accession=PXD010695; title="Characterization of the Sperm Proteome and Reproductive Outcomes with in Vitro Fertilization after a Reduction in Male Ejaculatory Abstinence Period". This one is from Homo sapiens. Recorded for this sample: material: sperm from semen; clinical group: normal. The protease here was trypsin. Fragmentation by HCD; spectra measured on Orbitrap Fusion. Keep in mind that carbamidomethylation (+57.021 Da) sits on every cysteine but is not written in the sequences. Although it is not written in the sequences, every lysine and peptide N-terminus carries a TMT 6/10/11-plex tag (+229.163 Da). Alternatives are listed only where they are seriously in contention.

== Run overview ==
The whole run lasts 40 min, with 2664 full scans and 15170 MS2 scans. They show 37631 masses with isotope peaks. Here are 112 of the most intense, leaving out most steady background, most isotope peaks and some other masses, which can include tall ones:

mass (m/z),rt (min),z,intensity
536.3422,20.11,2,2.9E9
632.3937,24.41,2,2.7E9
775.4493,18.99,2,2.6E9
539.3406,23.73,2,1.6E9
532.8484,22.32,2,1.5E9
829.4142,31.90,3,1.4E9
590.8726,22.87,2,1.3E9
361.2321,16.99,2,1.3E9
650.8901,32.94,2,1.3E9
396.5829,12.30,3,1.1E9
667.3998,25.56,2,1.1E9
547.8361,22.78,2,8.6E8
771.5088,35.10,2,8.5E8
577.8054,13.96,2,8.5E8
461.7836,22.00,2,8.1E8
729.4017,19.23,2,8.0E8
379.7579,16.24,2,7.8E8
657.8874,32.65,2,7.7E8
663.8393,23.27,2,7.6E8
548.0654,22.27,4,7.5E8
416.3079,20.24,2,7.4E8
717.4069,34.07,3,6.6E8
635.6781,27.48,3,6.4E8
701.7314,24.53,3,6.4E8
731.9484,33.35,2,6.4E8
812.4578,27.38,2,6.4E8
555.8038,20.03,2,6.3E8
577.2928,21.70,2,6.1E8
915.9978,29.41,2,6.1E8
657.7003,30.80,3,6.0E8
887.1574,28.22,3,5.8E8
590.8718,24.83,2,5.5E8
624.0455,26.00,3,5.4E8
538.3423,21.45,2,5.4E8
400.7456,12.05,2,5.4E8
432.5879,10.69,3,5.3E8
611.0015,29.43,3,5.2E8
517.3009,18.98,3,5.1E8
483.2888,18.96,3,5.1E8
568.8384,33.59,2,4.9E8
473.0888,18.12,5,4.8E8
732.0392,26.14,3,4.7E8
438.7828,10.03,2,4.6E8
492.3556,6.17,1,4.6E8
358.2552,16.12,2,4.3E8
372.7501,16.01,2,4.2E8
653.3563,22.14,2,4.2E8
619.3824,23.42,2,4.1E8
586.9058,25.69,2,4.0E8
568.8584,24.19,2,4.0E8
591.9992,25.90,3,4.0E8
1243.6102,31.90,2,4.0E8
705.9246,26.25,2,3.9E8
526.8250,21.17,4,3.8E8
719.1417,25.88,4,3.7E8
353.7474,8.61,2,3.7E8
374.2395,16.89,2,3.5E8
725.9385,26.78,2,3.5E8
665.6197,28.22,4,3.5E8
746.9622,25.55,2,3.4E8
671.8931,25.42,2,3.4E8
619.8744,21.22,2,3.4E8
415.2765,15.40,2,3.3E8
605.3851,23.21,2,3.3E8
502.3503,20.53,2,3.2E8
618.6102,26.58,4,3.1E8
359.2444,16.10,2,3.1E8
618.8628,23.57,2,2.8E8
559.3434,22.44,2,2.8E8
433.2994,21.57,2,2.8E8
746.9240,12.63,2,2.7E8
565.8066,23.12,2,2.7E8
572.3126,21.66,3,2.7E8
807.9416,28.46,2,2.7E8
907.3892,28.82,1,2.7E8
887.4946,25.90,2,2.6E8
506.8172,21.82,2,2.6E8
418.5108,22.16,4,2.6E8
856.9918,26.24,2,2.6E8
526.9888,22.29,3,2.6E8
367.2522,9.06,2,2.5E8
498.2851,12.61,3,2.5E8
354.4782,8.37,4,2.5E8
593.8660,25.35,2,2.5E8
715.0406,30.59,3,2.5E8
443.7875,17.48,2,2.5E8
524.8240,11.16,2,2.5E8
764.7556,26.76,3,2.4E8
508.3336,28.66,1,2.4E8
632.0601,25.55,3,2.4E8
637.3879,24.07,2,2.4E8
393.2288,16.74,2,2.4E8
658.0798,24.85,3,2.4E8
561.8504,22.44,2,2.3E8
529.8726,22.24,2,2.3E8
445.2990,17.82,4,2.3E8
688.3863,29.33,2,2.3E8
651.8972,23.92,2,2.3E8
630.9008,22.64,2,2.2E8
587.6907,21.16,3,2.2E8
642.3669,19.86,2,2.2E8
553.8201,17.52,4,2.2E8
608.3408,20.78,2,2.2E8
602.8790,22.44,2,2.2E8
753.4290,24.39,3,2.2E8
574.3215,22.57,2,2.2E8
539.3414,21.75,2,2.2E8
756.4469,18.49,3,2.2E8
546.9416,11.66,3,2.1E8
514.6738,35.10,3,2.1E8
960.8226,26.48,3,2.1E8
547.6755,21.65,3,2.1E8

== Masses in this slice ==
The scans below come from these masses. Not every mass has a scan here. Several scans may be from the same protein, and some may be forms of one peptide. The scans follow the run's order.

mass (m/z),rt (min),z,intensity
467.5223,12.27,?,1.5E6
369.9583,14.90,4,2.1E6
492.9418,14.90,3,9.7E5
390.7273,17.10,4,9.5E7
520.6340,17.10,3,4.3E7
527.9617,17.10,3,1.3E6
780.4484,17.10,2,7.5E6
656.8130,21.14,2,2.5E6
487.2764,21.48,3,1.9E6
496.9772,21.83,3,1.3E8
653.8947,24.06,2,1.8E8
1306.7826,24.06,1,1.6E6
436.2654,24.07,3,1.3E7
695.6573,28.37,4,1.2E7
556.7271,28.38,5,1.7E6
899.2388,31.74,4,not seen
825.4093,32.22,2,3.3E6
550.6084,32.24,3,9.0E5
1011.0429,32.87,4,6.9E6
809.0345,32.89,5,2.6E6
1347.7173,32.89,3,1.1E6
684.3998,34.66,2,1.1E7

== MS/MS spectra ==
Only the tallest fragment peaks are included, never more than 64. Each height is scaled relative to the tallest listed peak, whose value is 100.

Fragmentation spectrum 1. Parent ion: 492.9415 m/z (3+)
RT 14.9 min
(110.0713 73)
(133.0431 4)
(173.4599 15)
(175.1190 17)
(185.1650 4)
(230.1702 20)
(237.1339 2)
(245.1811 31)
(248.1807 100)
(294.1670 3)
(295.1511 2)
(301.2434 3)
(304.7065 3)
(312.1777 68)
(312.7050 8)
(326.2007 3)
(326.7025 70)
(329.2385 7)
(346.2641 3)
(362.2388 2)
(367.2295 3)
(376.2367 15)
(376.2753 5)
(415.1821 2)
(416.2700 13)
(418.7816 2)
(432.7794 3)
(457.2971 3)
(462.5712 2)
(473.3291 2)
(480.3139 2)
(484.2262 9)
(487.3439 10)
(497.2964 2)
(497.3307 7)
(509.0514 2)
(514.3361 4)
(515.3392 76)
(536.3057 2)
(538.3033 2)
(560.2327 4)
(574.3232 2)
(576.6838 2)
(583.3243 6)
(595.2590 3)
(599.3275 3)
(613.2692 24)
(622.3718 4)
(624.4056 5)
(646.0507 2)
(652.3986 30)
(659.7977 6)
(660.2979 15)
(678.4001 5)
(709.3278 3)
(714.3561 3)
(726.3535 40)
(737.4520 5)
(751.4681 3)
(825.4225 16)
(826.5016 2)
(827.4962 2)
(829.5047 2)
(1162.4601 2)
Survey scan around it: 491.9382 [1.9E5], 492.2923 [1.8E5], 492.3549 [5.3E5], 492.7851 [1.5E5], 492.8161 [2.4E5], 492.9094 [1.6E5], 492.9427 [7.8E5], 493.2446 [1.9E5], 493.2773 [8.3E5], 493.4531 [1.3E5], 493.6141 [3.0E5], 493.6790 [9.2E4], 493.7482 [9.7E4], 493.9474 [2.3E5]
Proposed sequence: VSVHVIEGDHR
Reliability: very strong
Peak identities: 515.3392 = b3, 110.0713 = imm(H), 326.7025 = b4^2, 312.1777 = y2, 726.3535 = y6, 652.3986 = b4, 613.2692 = y5, 230.1702 = tag ion, 175.1190 = y1, 825.4225 = y7, 376.2367 = b5^2, 416.2700 = b2, 487.3439 = a3, 484.2262 = y4, 497.3307 = b3-H2O, 329.2385 = b1, 583.3243 = b9^2, 624.4056 = a4, 367.2295 = b5-H2O^2, 432.7794 = b6^2, 294.1670 = y2-H2O, 595.2590 = y5-H2O, 751.4681 = b5, 709.3278 = y6-NH3, 301.2434 = a1, 295.1511 = y2-NH3, 237.1339 = int. VH, 574.3232 = b9-H2O^2, 415.1821 = int. IEGD, 497.2964 = b7^2

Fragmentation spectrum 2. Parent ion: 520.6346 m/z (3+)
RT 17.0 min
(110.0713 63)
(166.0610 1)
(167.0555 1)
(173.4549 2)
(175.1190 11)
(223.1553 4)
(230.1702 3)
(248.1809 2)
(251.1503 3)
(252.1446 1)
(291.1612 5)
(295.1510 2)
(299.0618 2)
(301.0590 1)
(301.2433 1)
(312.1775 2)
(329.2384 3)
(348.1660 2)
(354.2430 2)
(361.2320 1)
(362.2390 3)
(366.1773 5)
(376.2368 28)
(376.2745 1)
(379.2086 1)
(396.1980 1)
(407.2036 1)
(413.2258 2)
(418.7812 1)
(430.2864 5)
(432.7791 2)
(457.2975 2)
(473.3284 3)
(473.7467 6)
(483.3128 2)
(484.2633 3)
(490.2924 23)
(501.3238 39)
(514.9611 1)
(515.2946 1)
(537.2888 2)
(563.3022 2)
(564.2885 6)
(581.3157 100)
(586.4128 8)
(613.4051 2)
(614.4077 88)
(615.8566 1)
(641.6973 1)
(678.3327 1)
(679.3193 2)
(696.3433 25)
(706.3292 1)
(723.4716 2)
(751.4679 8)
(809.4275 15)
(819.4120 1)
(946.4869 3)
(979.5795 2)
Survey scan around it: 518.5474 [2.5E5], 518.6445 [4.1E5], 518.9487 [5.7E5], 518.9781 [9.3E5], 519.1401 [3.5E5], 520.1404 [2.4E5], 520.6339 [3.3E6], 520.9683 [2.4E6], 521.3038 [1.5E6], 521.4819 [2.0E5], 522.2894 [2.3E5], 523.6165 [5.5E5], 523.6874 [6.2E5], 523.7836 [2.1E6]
Proposed sequence: VTAIHIDPATHR
Reliability: very strong
Peak identities: 581.3157 = y5, 614.4077 = b4, 110.0713 = imm(H), 501.3238 = b3, 376.2368 = b5^2, 696.3433 = y6, 490.2924 = b7^2, 809.4275 = y7, 175.1190 = y1, 586.4128 = a4, 751.4679 = b5, 473.7467 = y8^2, 564.2885 = y5-NH3, 291.1612 = y5^2, 366.1773 = int. HID, 430.2864 = b2, 223.1553 = int. IH-CO, 946.4869 = y8, 230.1702 = tag ion, 484.2633 = y4, 329.2384 = b1, 251.1503 = int. IH, 473.3284 = a3, 413.2258 = y3, 979.5795 = b7, 483.3128 = b3-H2O, 432.7791 = b6^2, 563.3022 = y5-H2O, 312.1775 = y2, 723.4716 = a5, 679.3193 = y6-NH3, 295.1510 = y2-NH3, 515.2946 = p-NH3^3 iso1, 514.9611 = p-NH3^3, 615.8566 = b10-H2O^2, 407.2036 = int. PATH, 301.2433 = a1, 396.1980 = y3-NH3, 678.3327 = y6-H2O

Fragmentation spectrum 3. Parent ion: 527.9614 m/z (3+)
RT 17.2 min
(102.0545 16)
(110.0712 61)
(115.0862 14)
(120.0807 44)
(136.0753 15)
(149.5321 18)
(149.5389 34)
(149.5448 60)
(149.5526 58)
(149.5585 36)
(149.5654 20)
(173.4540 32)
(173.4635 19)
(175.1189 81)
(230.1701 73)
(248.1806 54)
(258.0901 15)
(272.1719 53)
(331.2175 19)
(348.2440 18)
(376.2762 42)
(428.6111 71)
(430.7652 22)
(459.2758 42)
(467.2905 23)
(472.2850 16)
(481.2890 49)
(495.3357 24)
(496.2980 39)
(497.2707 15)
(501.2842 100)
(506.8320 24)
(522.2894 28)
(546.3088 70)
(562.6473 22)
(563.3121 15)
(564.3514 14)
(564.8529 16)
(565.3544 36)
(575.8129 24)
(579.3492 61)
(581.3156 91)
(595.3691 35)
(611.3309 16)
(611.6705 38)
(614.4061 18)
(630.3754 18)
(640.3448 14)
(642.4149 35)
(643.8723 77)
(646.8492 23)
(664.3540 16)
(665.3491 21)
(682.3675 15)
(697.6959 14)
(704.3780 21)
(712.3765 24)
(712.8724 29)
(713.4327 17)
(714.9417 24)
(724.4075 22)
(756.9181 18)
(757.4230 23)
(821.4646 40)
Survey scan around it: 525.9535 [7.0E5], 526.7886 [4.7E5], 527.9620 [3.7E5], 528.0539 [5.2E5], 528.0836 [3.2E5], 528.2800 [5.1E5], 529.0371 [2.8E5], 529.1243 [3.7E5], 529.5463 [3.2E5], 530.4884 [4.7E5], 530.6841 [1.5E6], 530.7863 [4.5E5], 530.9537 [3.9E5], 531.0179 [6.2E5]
Proposed sequence: unknown

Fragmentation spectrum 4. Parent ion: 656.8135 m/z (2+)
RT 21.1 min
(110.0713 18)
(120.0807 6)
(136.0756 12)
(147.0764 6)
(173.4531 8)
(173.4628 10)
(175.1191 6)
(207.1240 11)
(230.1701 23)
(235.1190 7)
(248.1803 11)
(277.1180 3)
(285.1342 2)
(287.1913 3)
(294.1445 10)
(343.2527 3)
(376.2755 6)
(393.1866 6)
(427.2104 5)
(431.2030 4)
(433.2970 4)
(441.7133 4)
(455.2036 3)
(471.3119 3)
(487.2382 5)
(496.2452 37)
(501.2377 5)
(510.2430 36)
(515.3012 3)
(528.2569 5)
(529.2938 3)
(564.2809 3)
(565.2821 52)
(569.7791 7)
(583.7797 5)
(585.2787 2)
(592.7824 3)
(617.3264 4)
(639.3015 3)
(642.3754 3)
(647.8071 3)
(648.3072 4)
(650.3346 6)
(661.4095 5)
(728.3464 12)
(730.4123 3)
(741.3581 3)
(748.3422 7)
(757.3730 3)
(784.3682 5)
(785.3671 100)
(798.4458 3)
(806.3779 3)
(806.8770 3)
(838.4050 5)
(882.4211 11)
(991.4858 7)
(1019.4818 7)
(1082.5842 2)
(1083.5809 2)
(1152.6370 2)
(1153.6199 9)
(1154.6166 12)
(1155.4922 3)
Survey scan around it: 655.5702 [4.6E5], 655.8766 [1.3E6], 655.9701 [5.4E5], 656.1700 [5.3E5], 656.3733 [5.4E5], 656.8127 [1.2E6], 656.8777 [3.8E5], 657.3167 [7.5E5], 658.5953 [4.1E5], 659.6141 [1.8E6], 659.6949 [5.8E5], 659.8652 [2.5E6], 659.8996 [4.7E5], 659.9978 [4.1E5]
Proposed sequence: GYDYGPHFQ
Reliability: very strong
Peak identities: 785.3671 = b5, 565.2821 = b3, 510.2430 = b7^2, 230.1701 = tag ion, 110.0713 = imm(H), 136.0756 = imm(Y), 728.3464 = b4, 882.4211 = b6, 207.1240 = int. PH-CO, 294.1445 = y2, 748.3422 = y6, 1019.4818 = b7, 235.1190 = int. PH, 991.4858 = a7, 147.0764 = y1, 120.0807 = imm(F), 528.2569 = y4, 583.7797 = b8^2, 501.2377 = b7-H2O^2, 431.2030 = y3, 648.3072 = p-H2O^2 iso1, 757.3730 = a5, 277.1180 = y2-NH3, 455.2036 = int. YGPH, 647.8071 = p-H2O^2, 287.1913 = b1, 585.2787 = y5, 285.1342 = int. HF

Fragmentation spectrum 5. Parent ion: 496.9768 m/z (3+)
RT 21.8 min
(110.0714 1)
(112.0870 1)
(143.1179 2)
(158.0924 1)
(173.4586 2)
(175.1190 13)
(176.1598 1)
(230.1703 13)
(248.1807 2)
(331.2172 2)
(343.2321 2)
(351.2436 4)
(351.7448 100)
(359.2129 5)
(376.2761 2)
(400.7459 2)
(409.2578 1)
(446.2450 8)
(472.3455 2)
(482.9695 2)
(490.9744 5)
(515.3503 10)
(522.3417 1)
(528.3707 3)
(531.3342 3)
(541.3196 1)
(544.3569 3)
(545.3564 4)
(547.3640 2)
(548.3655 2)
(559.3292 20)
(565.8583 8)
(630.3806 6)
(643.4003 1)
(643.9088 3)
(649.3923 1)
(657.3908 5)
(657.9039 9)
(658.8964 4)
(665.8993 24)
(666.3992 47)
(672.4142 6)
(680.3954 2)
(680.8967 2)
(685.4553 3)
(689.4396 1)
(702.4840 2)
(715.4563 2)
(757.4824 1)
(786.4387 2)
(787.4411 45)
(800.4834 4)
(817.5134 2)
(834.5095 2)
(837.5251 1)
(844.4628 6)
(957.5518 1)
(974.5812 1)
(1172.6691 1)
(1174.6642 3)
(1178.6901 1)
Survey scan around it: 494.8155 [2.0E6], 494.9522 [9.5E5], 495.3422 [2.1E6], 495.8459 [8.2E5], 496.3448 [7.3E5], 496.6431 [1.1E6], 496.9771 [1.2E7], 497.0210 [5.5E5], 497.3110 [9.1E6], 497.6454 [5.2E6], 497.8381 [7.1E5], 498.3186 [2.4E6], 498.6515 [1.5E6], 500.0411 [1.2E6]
Proposed sequence: ESILDGLKR
Reliability: weak
Runners-up: ESLIDGIKR, very weak
The I/L forms fit the peaks equally well.
Peak identities (first sequence): 351.7448 = y4^2, 787.4411 = b5, 559.3292 = b3, 175.1190 = y1, 230.1703 = tag ion, 515.3503 = y2-NH3, 657.9039 = b8^2, 565.8583 = y8^2, 446.2450 = b2, 672.4142 = b4, 844.4628 = b6, 359.2129 = b1, 490.9744 = p-H2O^3, 800.4834 = y5-NH3, 531.3342 = a3, 528.3707 = int. GLK, 685.4553 = y4-NH3, 343.2321 = y4-NH3^2, 702.4840 = y4, 331.2172 = a1, 400.7459 = y5-NH3^2, 817.5134 = y5, 112.0870 = imm(R-NH3), 158.0924 = y1-NH3, 643.4003 = int. DGLK, 541.3196 = b3-H2O, 409.2578 = y5^2, 957.5518 = b7, 649.3923 = b8-NH3^2, 522.3417 = y7^2

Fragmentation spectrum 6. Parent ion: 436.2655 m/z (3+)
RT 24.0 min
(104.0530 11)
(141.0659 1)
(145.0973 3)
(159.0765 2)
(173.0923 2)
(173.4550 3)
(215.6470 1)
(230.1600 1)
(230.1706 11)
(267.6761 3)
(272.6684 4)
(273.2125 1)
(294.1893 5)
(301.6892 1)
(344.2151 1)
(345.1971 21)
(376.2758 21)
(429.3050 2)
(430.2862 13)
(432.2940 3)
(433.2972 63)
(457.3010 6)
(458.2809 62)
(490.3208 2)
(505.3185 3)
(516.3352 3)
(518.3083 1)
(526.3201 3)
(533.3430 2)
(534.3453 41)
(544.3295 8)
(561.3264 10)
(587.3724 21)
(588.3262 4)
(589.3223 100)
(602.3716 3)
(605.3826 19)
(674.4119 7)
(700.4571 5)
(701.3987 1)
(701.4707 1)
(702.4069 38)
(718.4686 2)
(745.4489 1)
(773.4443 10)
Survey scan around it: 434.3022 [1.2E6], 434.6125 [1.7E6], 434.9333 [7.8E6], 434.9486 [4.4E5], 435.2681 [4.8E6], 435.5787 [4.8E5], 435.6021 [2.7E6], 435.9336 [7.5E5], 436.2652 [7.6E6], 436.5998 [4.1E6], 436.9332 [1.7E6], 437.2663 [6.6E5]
Proposed sequence: DIMLATGK
Reliability: very strong
Peak identities: 589.3223 = b3, 433.2972 = y2, 458.2809 = b2, 534.3453 = y3, 702.4069 = b4, 376.2758 = y1, 345.1971 = b1, 587.3724 = y4-H2O, 605.3826 = y4, 430.2862 = a2, 230.1706 = tag ion, 104.0530 = imm(M), 773.4443 = b5, 561.3264 = a3, 674.4119 = a4, 294.1893 = y4-H2O^2, 700.4571 = y5-H2O, 516.3352 = y3-H2O, 267.6761 = y3^2, 145.0973 = int. AT-CO, 718.4686 = y5, 173.0923 = int. AT, 159.0765 = int. TG, 745.4489 = a5, 141.0659 = int. TG-H2O

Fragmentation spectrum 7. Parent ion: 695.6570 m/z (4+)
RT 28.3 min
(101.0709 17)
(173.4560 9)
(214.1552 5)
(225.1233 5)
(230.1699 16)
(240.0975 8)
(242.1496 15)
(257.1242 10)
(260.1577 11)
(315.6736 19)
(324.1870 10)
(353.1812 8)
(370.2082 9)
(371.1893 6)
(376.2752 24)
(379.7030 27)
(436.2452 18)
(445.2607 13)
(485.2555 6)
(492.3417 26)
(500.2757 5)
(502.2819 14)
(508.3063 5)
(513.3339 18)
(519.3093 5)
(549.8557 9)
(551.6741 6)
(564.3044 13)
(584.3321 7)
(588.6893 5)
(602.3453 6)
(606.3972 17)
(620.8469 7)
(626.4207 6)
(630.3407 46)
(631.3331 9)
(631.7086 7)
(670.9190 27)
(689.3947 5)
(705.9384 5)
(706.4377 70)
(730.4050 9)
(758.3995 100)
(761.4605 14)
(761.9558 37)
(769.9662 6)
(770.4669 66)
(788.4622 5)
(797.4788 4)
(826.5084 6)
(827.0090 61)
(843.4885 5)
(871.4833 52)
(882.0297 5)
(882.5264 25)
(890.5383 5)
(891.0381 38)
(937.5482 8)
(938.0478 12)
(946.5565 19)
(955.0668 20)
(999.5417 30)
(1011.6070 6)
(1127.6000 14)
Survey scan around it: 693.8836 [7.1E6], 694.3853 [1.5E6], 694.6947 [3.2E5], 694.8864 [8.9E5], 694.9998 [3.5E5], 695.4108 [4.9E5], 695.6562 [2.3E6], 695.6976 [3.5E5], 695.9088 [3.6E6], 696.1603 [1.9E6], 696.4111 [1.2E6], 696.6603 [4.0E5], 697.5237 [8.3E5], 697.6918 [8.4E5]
Proposed sequence: SQGQQLQQLQAELDKLHK
Reliability: very strong
Peak identities: 758.3995 = b5, 706.4377 = y8^2, 770.4669 = y9^2, 827.0090 = y10^2, 871.4833 = b6, 630.3407 = b4, 891.0381 = y11^2, 761.9558 = y9-NH3^2, 999.5417 = b7, 670.9190 = y7^2, 492.3417 = y4^2, 882.5264 = y11-NH3^2, 376.2752 = y1, 955.0668 = y12^2, 946.5565 = y12-NH3^2, 513.3339 = y2, 101.0709 = imm(Q), 606.3972 = y6^2, 230.1699 = tag ion, 242.1496 = int. QL, 761.4605 = y9-H2O^2, 502.2819 = b3, 1127.6000 = b8, 445.2607 = b2, 257.1242 = int. QQ, 549.8557 = y5^2, 730.4050 = a5, 370.2082 = int. QQL, 602.3453 = a4, 485.2555 = b3-NH3, 626.4207 = y3, 551.6741 = y10^3, 1011.6070 = y13^2, 214.1552 = int. QL-CO, 882.0297 = y11-H2O^2, 843.4885 = a6

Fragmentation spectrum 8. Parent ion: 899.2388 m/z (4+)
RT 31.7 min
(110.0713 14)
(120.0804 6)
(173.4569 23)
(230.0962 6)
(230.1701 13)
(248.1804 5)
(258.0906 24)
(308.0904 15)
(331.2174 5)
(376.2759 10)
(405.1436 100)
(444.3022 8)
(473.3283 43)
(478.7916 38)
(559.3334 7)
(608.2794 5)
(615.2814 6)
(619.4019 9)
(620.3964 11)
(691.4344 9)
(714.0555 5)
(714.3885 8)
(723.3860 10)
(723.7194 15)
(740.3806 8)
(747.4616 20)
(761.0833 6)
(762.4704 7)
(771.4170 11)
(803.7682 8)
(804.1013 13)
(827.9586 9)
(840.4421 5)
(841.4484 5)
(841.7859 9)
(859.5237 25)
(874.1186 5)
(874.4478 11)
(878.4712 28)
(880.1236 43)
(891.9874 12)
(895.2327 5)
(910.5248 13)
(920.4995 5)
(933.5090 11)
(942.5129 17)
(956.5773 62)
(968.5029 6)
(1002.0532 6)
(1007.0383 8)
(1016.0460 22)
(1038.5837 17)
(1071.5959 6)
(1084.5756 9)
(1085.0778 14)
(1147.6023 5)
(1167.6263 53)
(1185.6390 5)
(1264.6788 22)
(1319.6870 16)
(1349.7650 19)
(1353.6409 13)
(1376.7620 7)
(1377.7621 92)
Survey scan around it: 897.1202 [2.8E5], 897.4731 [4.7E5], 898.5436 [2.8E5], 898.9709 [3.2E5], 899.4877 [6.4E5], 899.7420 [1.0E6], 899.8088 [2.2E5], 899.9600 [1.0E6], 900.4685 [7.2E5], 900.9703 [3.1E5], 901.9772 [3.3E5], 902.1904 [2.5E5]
Proposed sequence: FTFDVEKSEIQTFHLQNDPPAAFPK
Reliability: very strong
Peak identities: 956.5773 = y7, 1167.6263 = y9-H2O, 473.3283 = y2, 880.1236 = b18^3, 478.7916 = y7^2, 859.5237 = y6, 1016.0460 = b13^2, 942.5129 = b12^2, 1319.6870 = b18^2, 723.7194 = b14^3 iso1, 1085.0778 = b14^2 iso1, 110.0713 = imm(H), 230.1701 = tag ion, 804.1013 = b16^3 iso1, 891.9874 = b11^2, 620.3964 = y3, 933.5090 = b12-H2O^2, 771.4170 = b9^2, 723.3860 = b14^3, 376.2759 = y1, 1084.5756 = b14^2, 691.4344 = y4, 827.9586 = b10^2, 841.7859 = b17^3, 803.7682 = b16^3, 740.3806 = b4, 1007.0383 = b13-H2O^2, 762.4704 = y5, 761.0833 = b15^3, 1071.5959 = y8, 120.0804 = imm(F), 1185.6390 = y9

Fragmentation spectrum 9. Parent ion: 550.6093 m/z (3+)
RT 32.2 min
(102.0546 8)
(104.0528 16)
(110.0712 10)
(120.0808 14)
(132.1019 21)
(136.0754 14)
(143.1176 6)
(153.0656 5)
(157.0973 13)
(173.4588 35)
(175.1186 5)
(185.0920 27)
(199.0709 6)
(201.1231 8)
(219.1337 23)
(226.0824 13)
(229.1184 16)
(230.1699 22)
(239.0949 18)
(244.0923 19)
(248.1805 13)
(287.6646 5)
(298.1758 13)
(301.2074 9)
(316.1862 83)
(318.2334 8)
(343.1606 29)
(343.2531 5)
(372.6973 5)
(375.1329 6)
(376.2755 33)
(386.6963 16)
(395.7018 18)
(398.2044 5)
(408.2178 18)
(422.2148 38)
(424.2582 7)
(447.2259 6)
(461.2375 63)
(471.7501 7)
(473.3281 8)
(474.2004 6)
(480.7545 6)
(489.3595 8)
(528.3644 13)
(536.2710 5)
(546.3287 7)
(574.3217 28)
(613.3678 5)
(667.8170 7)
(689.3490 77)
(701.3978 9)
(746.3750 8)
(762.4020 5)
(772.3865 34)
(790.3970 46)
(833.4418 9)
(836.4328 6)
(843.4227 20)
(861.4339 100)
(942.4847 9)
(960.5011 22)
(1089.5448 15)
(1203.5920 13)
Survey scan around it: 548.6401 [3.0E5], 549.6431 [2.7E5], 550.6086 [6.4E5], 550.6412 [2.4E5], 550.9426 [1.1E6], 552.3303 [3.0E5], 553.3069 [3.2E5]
Proposed sequence: ACLDTAVENMPSL
Reliability: very strong
Peak identities: 861.4339 = b6, 316.1862 = y3, 689.3490 = b4, 461.2375 = b2, 790.3970 = b5, 772.3865 = b5-H2O, 343.1606 = int. VEN, 574.3217 = b3, 185.0920 = int. PS, 219.1337 = y2, 960.5011 = b7, 230.1699 = tag ion, 132.1019 = y1, 843.4227 = b6-H2O, 244.0923 = int. EN, 229.1184 = int. LD, 104.0528 = imm(M), 1089.5448 = b8, 298.1758 = y3-H2O, 226.0824 = int. EN-H2O, 1203.5920 = b9, 157.0973 = int. PS-CO, 942.4847 = b7-H2O, 301.2074 = b1, 833.4418 = a6, 201.1231 = y2-H2O, 102.0546 = imm(E), 546.3287 = a3, 474.2004 = int. VENM, 375.1329 = int. ENM, 447.2259 = y4, 762.4020 = a5

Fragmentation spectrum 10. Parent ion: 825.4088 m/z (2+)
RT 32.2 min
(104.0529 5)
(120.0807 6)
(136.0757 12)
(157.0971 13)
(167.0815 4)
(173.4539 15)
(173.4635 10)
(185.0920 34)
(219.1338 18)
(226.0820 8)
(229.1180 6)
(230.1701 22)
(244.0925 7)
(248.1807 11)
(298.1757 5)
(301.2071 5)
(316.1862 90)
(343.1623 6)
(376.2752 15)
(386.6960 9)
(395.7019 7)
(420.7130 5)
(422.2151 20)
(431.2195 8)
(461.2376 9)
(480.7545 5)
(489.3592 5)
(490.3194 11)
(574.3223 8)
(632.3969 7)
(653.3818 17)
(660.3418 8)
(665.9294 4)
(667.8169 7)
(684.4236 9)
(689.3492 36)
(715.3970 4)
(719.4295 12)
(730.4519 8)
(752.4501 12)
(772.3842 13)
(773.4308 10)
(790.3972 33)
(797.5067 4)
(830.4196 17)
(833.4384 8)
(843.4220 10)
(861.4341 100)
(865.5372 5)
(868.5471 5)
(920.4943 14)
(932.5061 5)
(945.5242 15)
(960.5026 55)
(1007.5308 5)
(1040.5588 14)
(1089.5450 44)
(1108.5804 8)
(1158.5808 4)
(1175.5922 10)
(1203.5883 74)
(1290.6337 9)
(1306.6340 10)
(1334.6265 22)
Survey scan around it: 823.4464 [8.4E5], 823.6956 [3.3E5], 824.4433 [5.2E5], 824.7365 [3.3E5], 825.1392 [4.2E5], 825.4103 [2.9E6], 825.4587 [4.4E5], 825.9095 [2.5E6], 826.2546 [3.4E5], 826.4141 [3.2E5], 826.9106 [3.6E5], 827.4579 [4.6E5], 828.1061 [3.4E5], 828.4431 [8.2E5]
Same neutral mass as scan 9, at another charge and at about the same time. The peaks in common include scan 9's b4, b5, b6, b7, b8, b9, y2 and y3.
Proposed sequence: ACLDTAVENMPSL
Reliability: very strong
Peak identities: 861.4341 = b6, 316.1862 = y3, 1203.5883 = b9, 960.5026 = b7, 1089.5450 = b8, 689.3492 = b4, 185.0920 = int. PS, 790.3972 = b5, 1334.6265 = b10, 230.1701 = tag ion, 219.1338 = y2, 157.0971 = int. PS-CO, 772.3842 = b5-H2O, 1175.5922 = a9, 843.4220 = b6-H2O, 1306.6340 = a10, 461.2376 = b2, 574.3223 = b3, 833.4384 = a6, 226.0820 = int. EN-H2O, 244.0925 = int. EN, 229.1180 = int. LD, 343.1623 = int. VEN, 301.2071 = b1, 932.5061 = a7, 104.0529 = imm(M), 298.1757 = y3-H2O, 167.0815 = int. PS-H2O

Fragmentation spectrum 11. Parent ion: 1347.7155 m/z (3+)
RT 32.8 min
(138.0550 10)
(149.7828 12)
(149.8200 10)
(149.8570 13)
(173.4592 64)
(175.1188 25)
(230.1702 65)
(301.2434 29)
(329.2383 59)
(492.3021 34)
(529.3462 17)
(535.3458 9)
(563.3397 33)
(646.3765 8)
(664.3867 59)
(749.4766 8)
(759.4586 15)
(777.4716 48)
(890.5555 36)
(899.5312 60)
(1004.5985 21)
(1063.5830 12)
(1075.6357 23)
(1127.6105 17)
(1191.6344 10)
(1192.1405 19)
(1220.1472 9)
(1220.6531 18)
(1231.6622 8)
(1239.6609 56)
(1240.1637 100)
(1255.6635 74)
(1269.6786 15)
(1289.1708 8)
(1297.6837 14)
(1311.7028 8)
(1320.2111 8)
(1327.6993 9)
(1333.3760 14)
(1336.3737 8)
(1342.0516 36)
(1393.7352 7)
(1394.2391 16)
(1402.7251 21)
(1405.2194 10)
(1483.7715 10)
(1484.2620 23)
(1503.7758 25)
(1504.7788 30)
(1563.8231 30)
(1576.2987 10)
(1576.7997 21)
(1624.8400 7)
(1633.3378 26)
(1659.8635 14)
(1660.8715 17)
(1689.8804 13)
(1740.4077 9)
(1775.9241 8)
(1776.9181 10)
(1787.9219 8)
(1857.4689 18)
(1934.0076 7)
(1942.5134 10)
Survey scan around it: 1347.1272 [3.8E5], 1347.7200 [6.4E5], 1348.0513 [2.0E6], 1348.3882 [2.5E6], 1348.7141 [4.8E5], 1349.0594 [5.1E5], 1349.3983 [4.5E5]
Proposed sequence: VYATILNAGTNTDGFKEQGVTFPSGDIQEQLIR
Reliability: very strong
Peak identities: 1240.1637 = y20^2 iso1, 1255.6635 = y11, 230.1702 = tag ion, 899.5312 = y7, 664.3867 = b4, 329.2383 = b1, 1239.6609 = y20^2, 777.4716 = b5, 890.5555 = b6, 1342.0516 = p-NH3^3, 492.3021 = b2, 563.3397 = b3, 1563.8231 = b13, 1504.7788 = y13 iso1, 301.2434 = a1, 175.1188 = y1, 1503.7758 = y13, 1075.6357 = b8, 1004.5985 = b7, 1402.7251 = y12, 1576.7997 = y27^2 iso1, 1192.1405 = b18^2 iso1, 1220.6531 = b19^2 iso1, 529.3462 = y4, 1127.6105 = b17^2, 1660.8715 = y15 iso1, 1394.2391 = b22^2 iso1, 1269.6786 = b20^2, 759.4586 = b5-H2O, 1659.8635 = y15, 1191.6344 = b18^2, 1576.2987 = y27^2, 1220.1472 = b19^2, 535.3458 = a3, 1311.7028 = b21-NH3^2, 646.3765 = b4-H2O, 749.4766 = a5, 1320.2111 = b21^2, 1787.9219 = y16, 1393.7352 = b22^2, 1934.0076 = b32^2

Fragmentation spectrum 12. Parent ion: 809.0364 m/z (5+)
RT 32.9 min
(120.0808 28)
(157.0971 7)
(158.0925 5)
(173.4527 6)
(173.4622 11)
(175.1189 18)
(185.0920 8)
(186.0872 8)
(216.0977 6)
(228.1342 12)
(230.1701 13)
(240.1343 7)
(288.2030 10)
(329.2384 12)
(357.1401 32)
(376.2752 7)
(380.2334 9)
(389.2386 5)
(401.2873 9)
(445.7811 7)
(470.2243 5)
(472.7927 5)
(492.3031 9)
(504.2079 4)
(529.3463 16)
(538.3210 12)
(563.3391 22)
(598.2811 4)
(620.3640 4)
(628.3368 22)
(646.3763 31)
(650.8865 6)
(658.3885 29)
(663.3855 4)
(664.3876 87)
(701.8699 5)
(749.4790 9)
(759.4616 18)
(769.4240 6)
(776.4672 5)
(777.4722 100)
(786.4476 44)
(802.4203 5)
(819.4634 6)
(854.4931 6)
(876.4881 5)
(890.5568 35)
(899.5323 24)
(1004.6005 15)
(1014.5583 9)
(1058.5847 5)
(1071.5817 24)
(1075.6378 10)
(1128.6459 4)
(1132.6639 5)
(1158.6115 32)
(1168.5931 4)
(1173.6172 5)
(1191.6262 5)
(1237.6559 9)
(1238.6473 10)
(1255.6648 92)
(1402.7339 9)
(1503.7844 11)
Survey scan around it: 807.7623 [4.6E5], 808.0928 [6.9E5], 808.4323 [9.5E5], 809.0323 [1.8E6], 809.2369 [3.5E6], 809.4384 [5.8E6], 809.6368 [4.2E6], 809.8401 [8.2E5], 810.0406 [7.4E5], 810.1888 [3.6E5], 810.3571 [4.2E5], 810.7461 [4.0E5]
The same neutral mass as scan 11, at another charge and at about the same time. The peaks in common include scan 11's b7, b8, y1, y4, y7, y11, y12 and y13.
Proposed sequence: VYATILNAGTNTDGFKEQGVTFPSGDIQEQLIR
Reliability: very strong
Peak identities: 777.4722 = b5, 1255.6648 = y11, 664.3876 = b4, 786.4476 = y6, 890.5568 = b6, 1158.6115 = y10, 357.1401 = int. PSGD, 646.3763 = b4-H2O, 658.3885 = y5, 120.0808 = imm(F), 899.5323 = y7, 1071.5817 = y9, 563.3391 = b3, 628.3368 = y11^2, 759.4616 = b5-H2O, 175.1189 = y1, 529.3463 = y4, 1004.6005 = b7, 230.1701 = tag ion, 228.1342 = int. LN, 329.2384 = b1, 1503.7844 = y13, 288.2030 = y2, 1238.6473 = y11-NH3, 1075.6378 = b8, 1237.6559 = y11-H2O, 1402.7339 = y12, 401.2873 = y3, 1014.5583 = y8, 492.3031 = b2, 749.4790 = a5, 185.0920 = int. PS, 186.0872 = int. NA, 157.0971 = int. GV, 769.4240 = y6-NH3, 216.0977 = int. TN, 1132.6639 = b9, 701.8699 = y12^2, 470.2243 = int. PSGDI, 158.0925 = y1-NH3, 598.2811 = int. PSGDIQ

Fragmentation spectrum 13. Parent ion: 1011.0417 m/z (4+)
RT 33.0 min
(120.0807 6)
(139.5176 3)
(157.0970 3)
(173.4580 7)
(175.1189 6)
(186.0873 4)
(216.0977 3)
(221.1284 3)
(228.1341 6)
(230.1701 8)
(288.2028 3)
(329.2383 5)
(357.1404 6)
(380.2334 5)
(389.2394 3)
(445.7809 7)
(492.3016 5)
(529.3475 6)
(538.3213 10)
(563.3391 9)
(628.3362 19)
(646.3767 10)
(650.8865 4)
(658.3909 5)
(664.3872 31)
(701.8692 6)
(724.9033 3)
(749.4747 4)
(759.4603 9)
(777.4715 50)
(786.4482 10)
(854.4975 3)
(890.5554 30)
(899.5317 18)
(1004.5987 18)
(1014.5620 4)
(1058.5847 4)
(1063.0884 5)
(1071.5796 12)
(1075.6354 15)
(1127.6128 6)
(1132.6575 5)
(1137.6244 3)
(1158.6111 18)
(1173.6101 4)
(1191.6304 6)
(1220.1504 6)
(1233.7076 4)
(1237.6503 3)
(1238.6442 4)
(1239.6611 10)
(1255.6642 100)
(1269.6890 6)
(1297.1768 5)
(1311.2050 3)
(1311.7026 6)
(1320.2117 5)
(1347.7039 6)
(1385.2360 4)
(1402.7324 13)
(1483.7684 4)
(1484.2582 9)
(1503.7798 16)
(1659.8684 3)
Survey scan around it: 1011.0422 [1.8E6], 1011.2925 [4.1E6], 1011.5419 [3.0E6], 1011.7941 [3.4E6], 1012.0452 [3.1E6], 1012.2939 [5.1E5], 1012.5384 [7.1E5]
Same neutral mass as scan 12, in a different charge state and at about the same time. Shared peaks include scan 12's y8, y9, y10, y11, y11^2, y12, y12^2 and y13.
Proposed sequence: VYATILNAGTNTDGFKEQGVTFPSGDIQEQLIR
Reliability: very strong
Peak identities: 1255.6642 = y11, 777.4715 = b5, 664.3872 = b4, 890.5554 = b6, 628.3362 = y11^2, 1004.5987 = b7, 899.5317 = y7, 1158.6111 = y10, 1503.7798 = y13, 1075.6354 = b8, 1402.7324 = y12, 1071.5796 = y9, 1239.6611 = y20^2, 646.3767 = b4-H2O, 786.4482 = y6, 759.4603 = b5-H2O, 563.3391 = b3, 1484.2582 = y25^2 iso1, 230.1701 = tag ion, 175.1189 = y1, 120.0807 = imm(F), 701.8692 = y12^2, 1311.7026 = b21-NH3^2, 1220.1504 = b19^2, 357.1404 = int. PSGD, 529.3475 = y4, 228.1341 = int. LN, 1127.6128 = b17^2, 1347.7039 = y22^2, 1191.6304 = b18^2, 1269.6890 = b20^2, 1297.1768 = y21^2, 1320.2117 = b21^2, 1132.6575 = b9, 492.3016 = b2, 658.3909 = y5, 329.2383 = b1, 1063.0884 = b16^2, 1233.7076 = b10, 1014.5620 = y8, 1483.7684 = y25^2, 1238.6442 = y11-NH3, 186.0873 = int. NA, 1385.2360 = b22-NH3^2, 749.4747 = a5, 1659.8684 = y15, 1311.2050 = b21-H2O^2, 216.0977 = int. TN, 288.2028 = y2, 157.0970 = int. GV, 1137.6244 = y18^2, 1237.6503 = y11-H2O

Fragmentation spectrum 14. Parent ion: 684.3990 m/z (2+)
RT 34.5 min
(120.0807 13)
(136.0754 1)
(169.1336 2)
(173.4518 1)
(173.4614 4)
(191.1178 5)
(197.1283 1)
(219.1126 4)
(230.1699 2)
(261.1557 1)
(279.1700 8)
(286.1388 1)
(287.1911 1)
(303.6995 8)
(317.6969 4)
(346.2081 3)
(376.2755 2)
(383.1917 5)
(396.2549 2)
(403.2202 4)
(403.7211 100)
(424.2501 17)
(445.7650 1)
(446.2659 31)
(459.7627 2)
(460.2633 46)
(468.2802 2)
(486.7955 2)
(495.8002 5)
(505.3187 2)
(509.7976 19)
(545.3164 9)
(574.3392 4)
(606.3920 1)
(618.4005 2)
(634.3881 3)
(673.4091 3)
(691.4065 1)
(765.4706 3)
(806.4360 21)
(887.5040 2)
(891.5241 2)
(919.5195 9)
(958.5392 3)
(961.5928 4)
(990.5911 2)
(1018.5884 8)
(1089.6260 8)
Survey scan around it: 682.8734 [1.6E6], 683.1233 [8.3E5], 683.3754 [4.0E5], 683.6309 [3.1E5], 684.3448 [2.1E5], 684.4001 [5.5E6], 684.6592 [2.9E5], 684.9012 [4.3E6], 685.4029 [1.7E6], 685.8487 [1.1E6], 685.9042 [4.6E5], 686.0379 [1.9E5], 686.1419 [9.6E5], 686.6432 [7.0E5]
Proposed sequence: GHPLGDIVAFL
Reliability: very strong
Peak identities: 403.7211 = b6^2, 460.2633 = b7^2, 806.4360 = b6, 509.7976 = b8^2, 424.2501 = b2, 120.0807 = imm(F), 919.5195 = b7, 545.3164 = b9^2, 1018.5884 = b8, 1089.6260 = b9, 279.1700 = y2, 191.1178 = int. AF-CO, 383.1917 = int. PLGD, 219.1126 = int. AF, 634.3881 = b4, 346.2081 = b5^2, 396.2549 = a2, 230.1699 = tag ion, 891.5241 = a7, 990.5911 = a8, 606.3920 = a4, 691.4065 = b5, 287.1911 = b1, 286.1388 = int. LGD

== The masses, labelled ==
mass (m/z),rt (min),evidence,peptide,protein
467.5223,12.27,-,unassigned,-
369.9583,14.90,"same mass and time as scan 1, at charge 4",VSVHVIEGDHR,FASN
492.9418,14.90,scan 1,VSVHVIEGDHR,FASN
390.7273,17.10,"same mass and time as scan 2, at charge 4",VTAIHIDPATHR,FASN
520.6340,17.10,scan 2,VTAIHIDPATHR,FASN
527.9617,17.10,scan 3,unassigned,-
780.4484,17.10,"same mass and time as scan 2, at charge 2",VTAIHIDPATHR,FASN
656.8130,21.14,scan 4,GYDYGPHFQ,FASN
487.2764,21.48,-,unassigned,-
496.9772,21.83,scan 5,ESILDGLKR (I or L uncertain),AHCY (or a close relative)
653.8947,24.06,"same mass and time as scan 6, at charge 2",DIMLATGK,FASN
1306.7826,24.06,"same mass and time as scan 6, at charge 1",DIMLATGK,FASN
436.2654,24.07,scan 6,DIMLATGK,FASN
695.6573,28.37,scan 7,SQGQQLQQLQAELDKLHK,SPAG4
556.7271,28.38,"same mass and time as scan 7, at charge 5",SQGQQLQQLQAELDKLHK,SPAG4
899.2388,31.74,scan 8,FTFDVEKSEIQTFHLQNDPPAAFPK,SPAG4
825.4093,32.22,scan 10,ACLDTAVENMPSL,FASN
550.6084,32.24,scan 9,ACLDTAVENMPSL,FASN
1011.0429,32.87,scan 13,VYATILNAGTNTDGFKEQGVTFPSGDIQEQLIR,FASN
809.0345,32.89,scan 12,VYATILNAGTNTDGFKEQGVTFPSGDIQEQLIR,FASN
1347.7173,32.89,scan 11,VYATILNAGTNTDGFKEQGVTFPSGDIQEQLIR,FASN
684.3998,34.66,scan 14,GHPLGDIVAFL,FASN

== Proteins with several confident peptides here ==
- Scans 1, 2, 4, 6, 9, 10, 11, 12, 13 and 14: 7 peptides of Fatty acid synthase (FASN, P49327). These scans cover residues 242-274, 998-1006, 1052-1063, 1226-1238, 1350-1360, 1575-1582 and 2472-2482 of its 2511 residues.
- Scans 7 and 8: 2 peptides of Sperm-associated antigen 4 protein (SPAG4, Q9NPE6). These scans cover residues 211-228 and 374-398 of its 437 residues.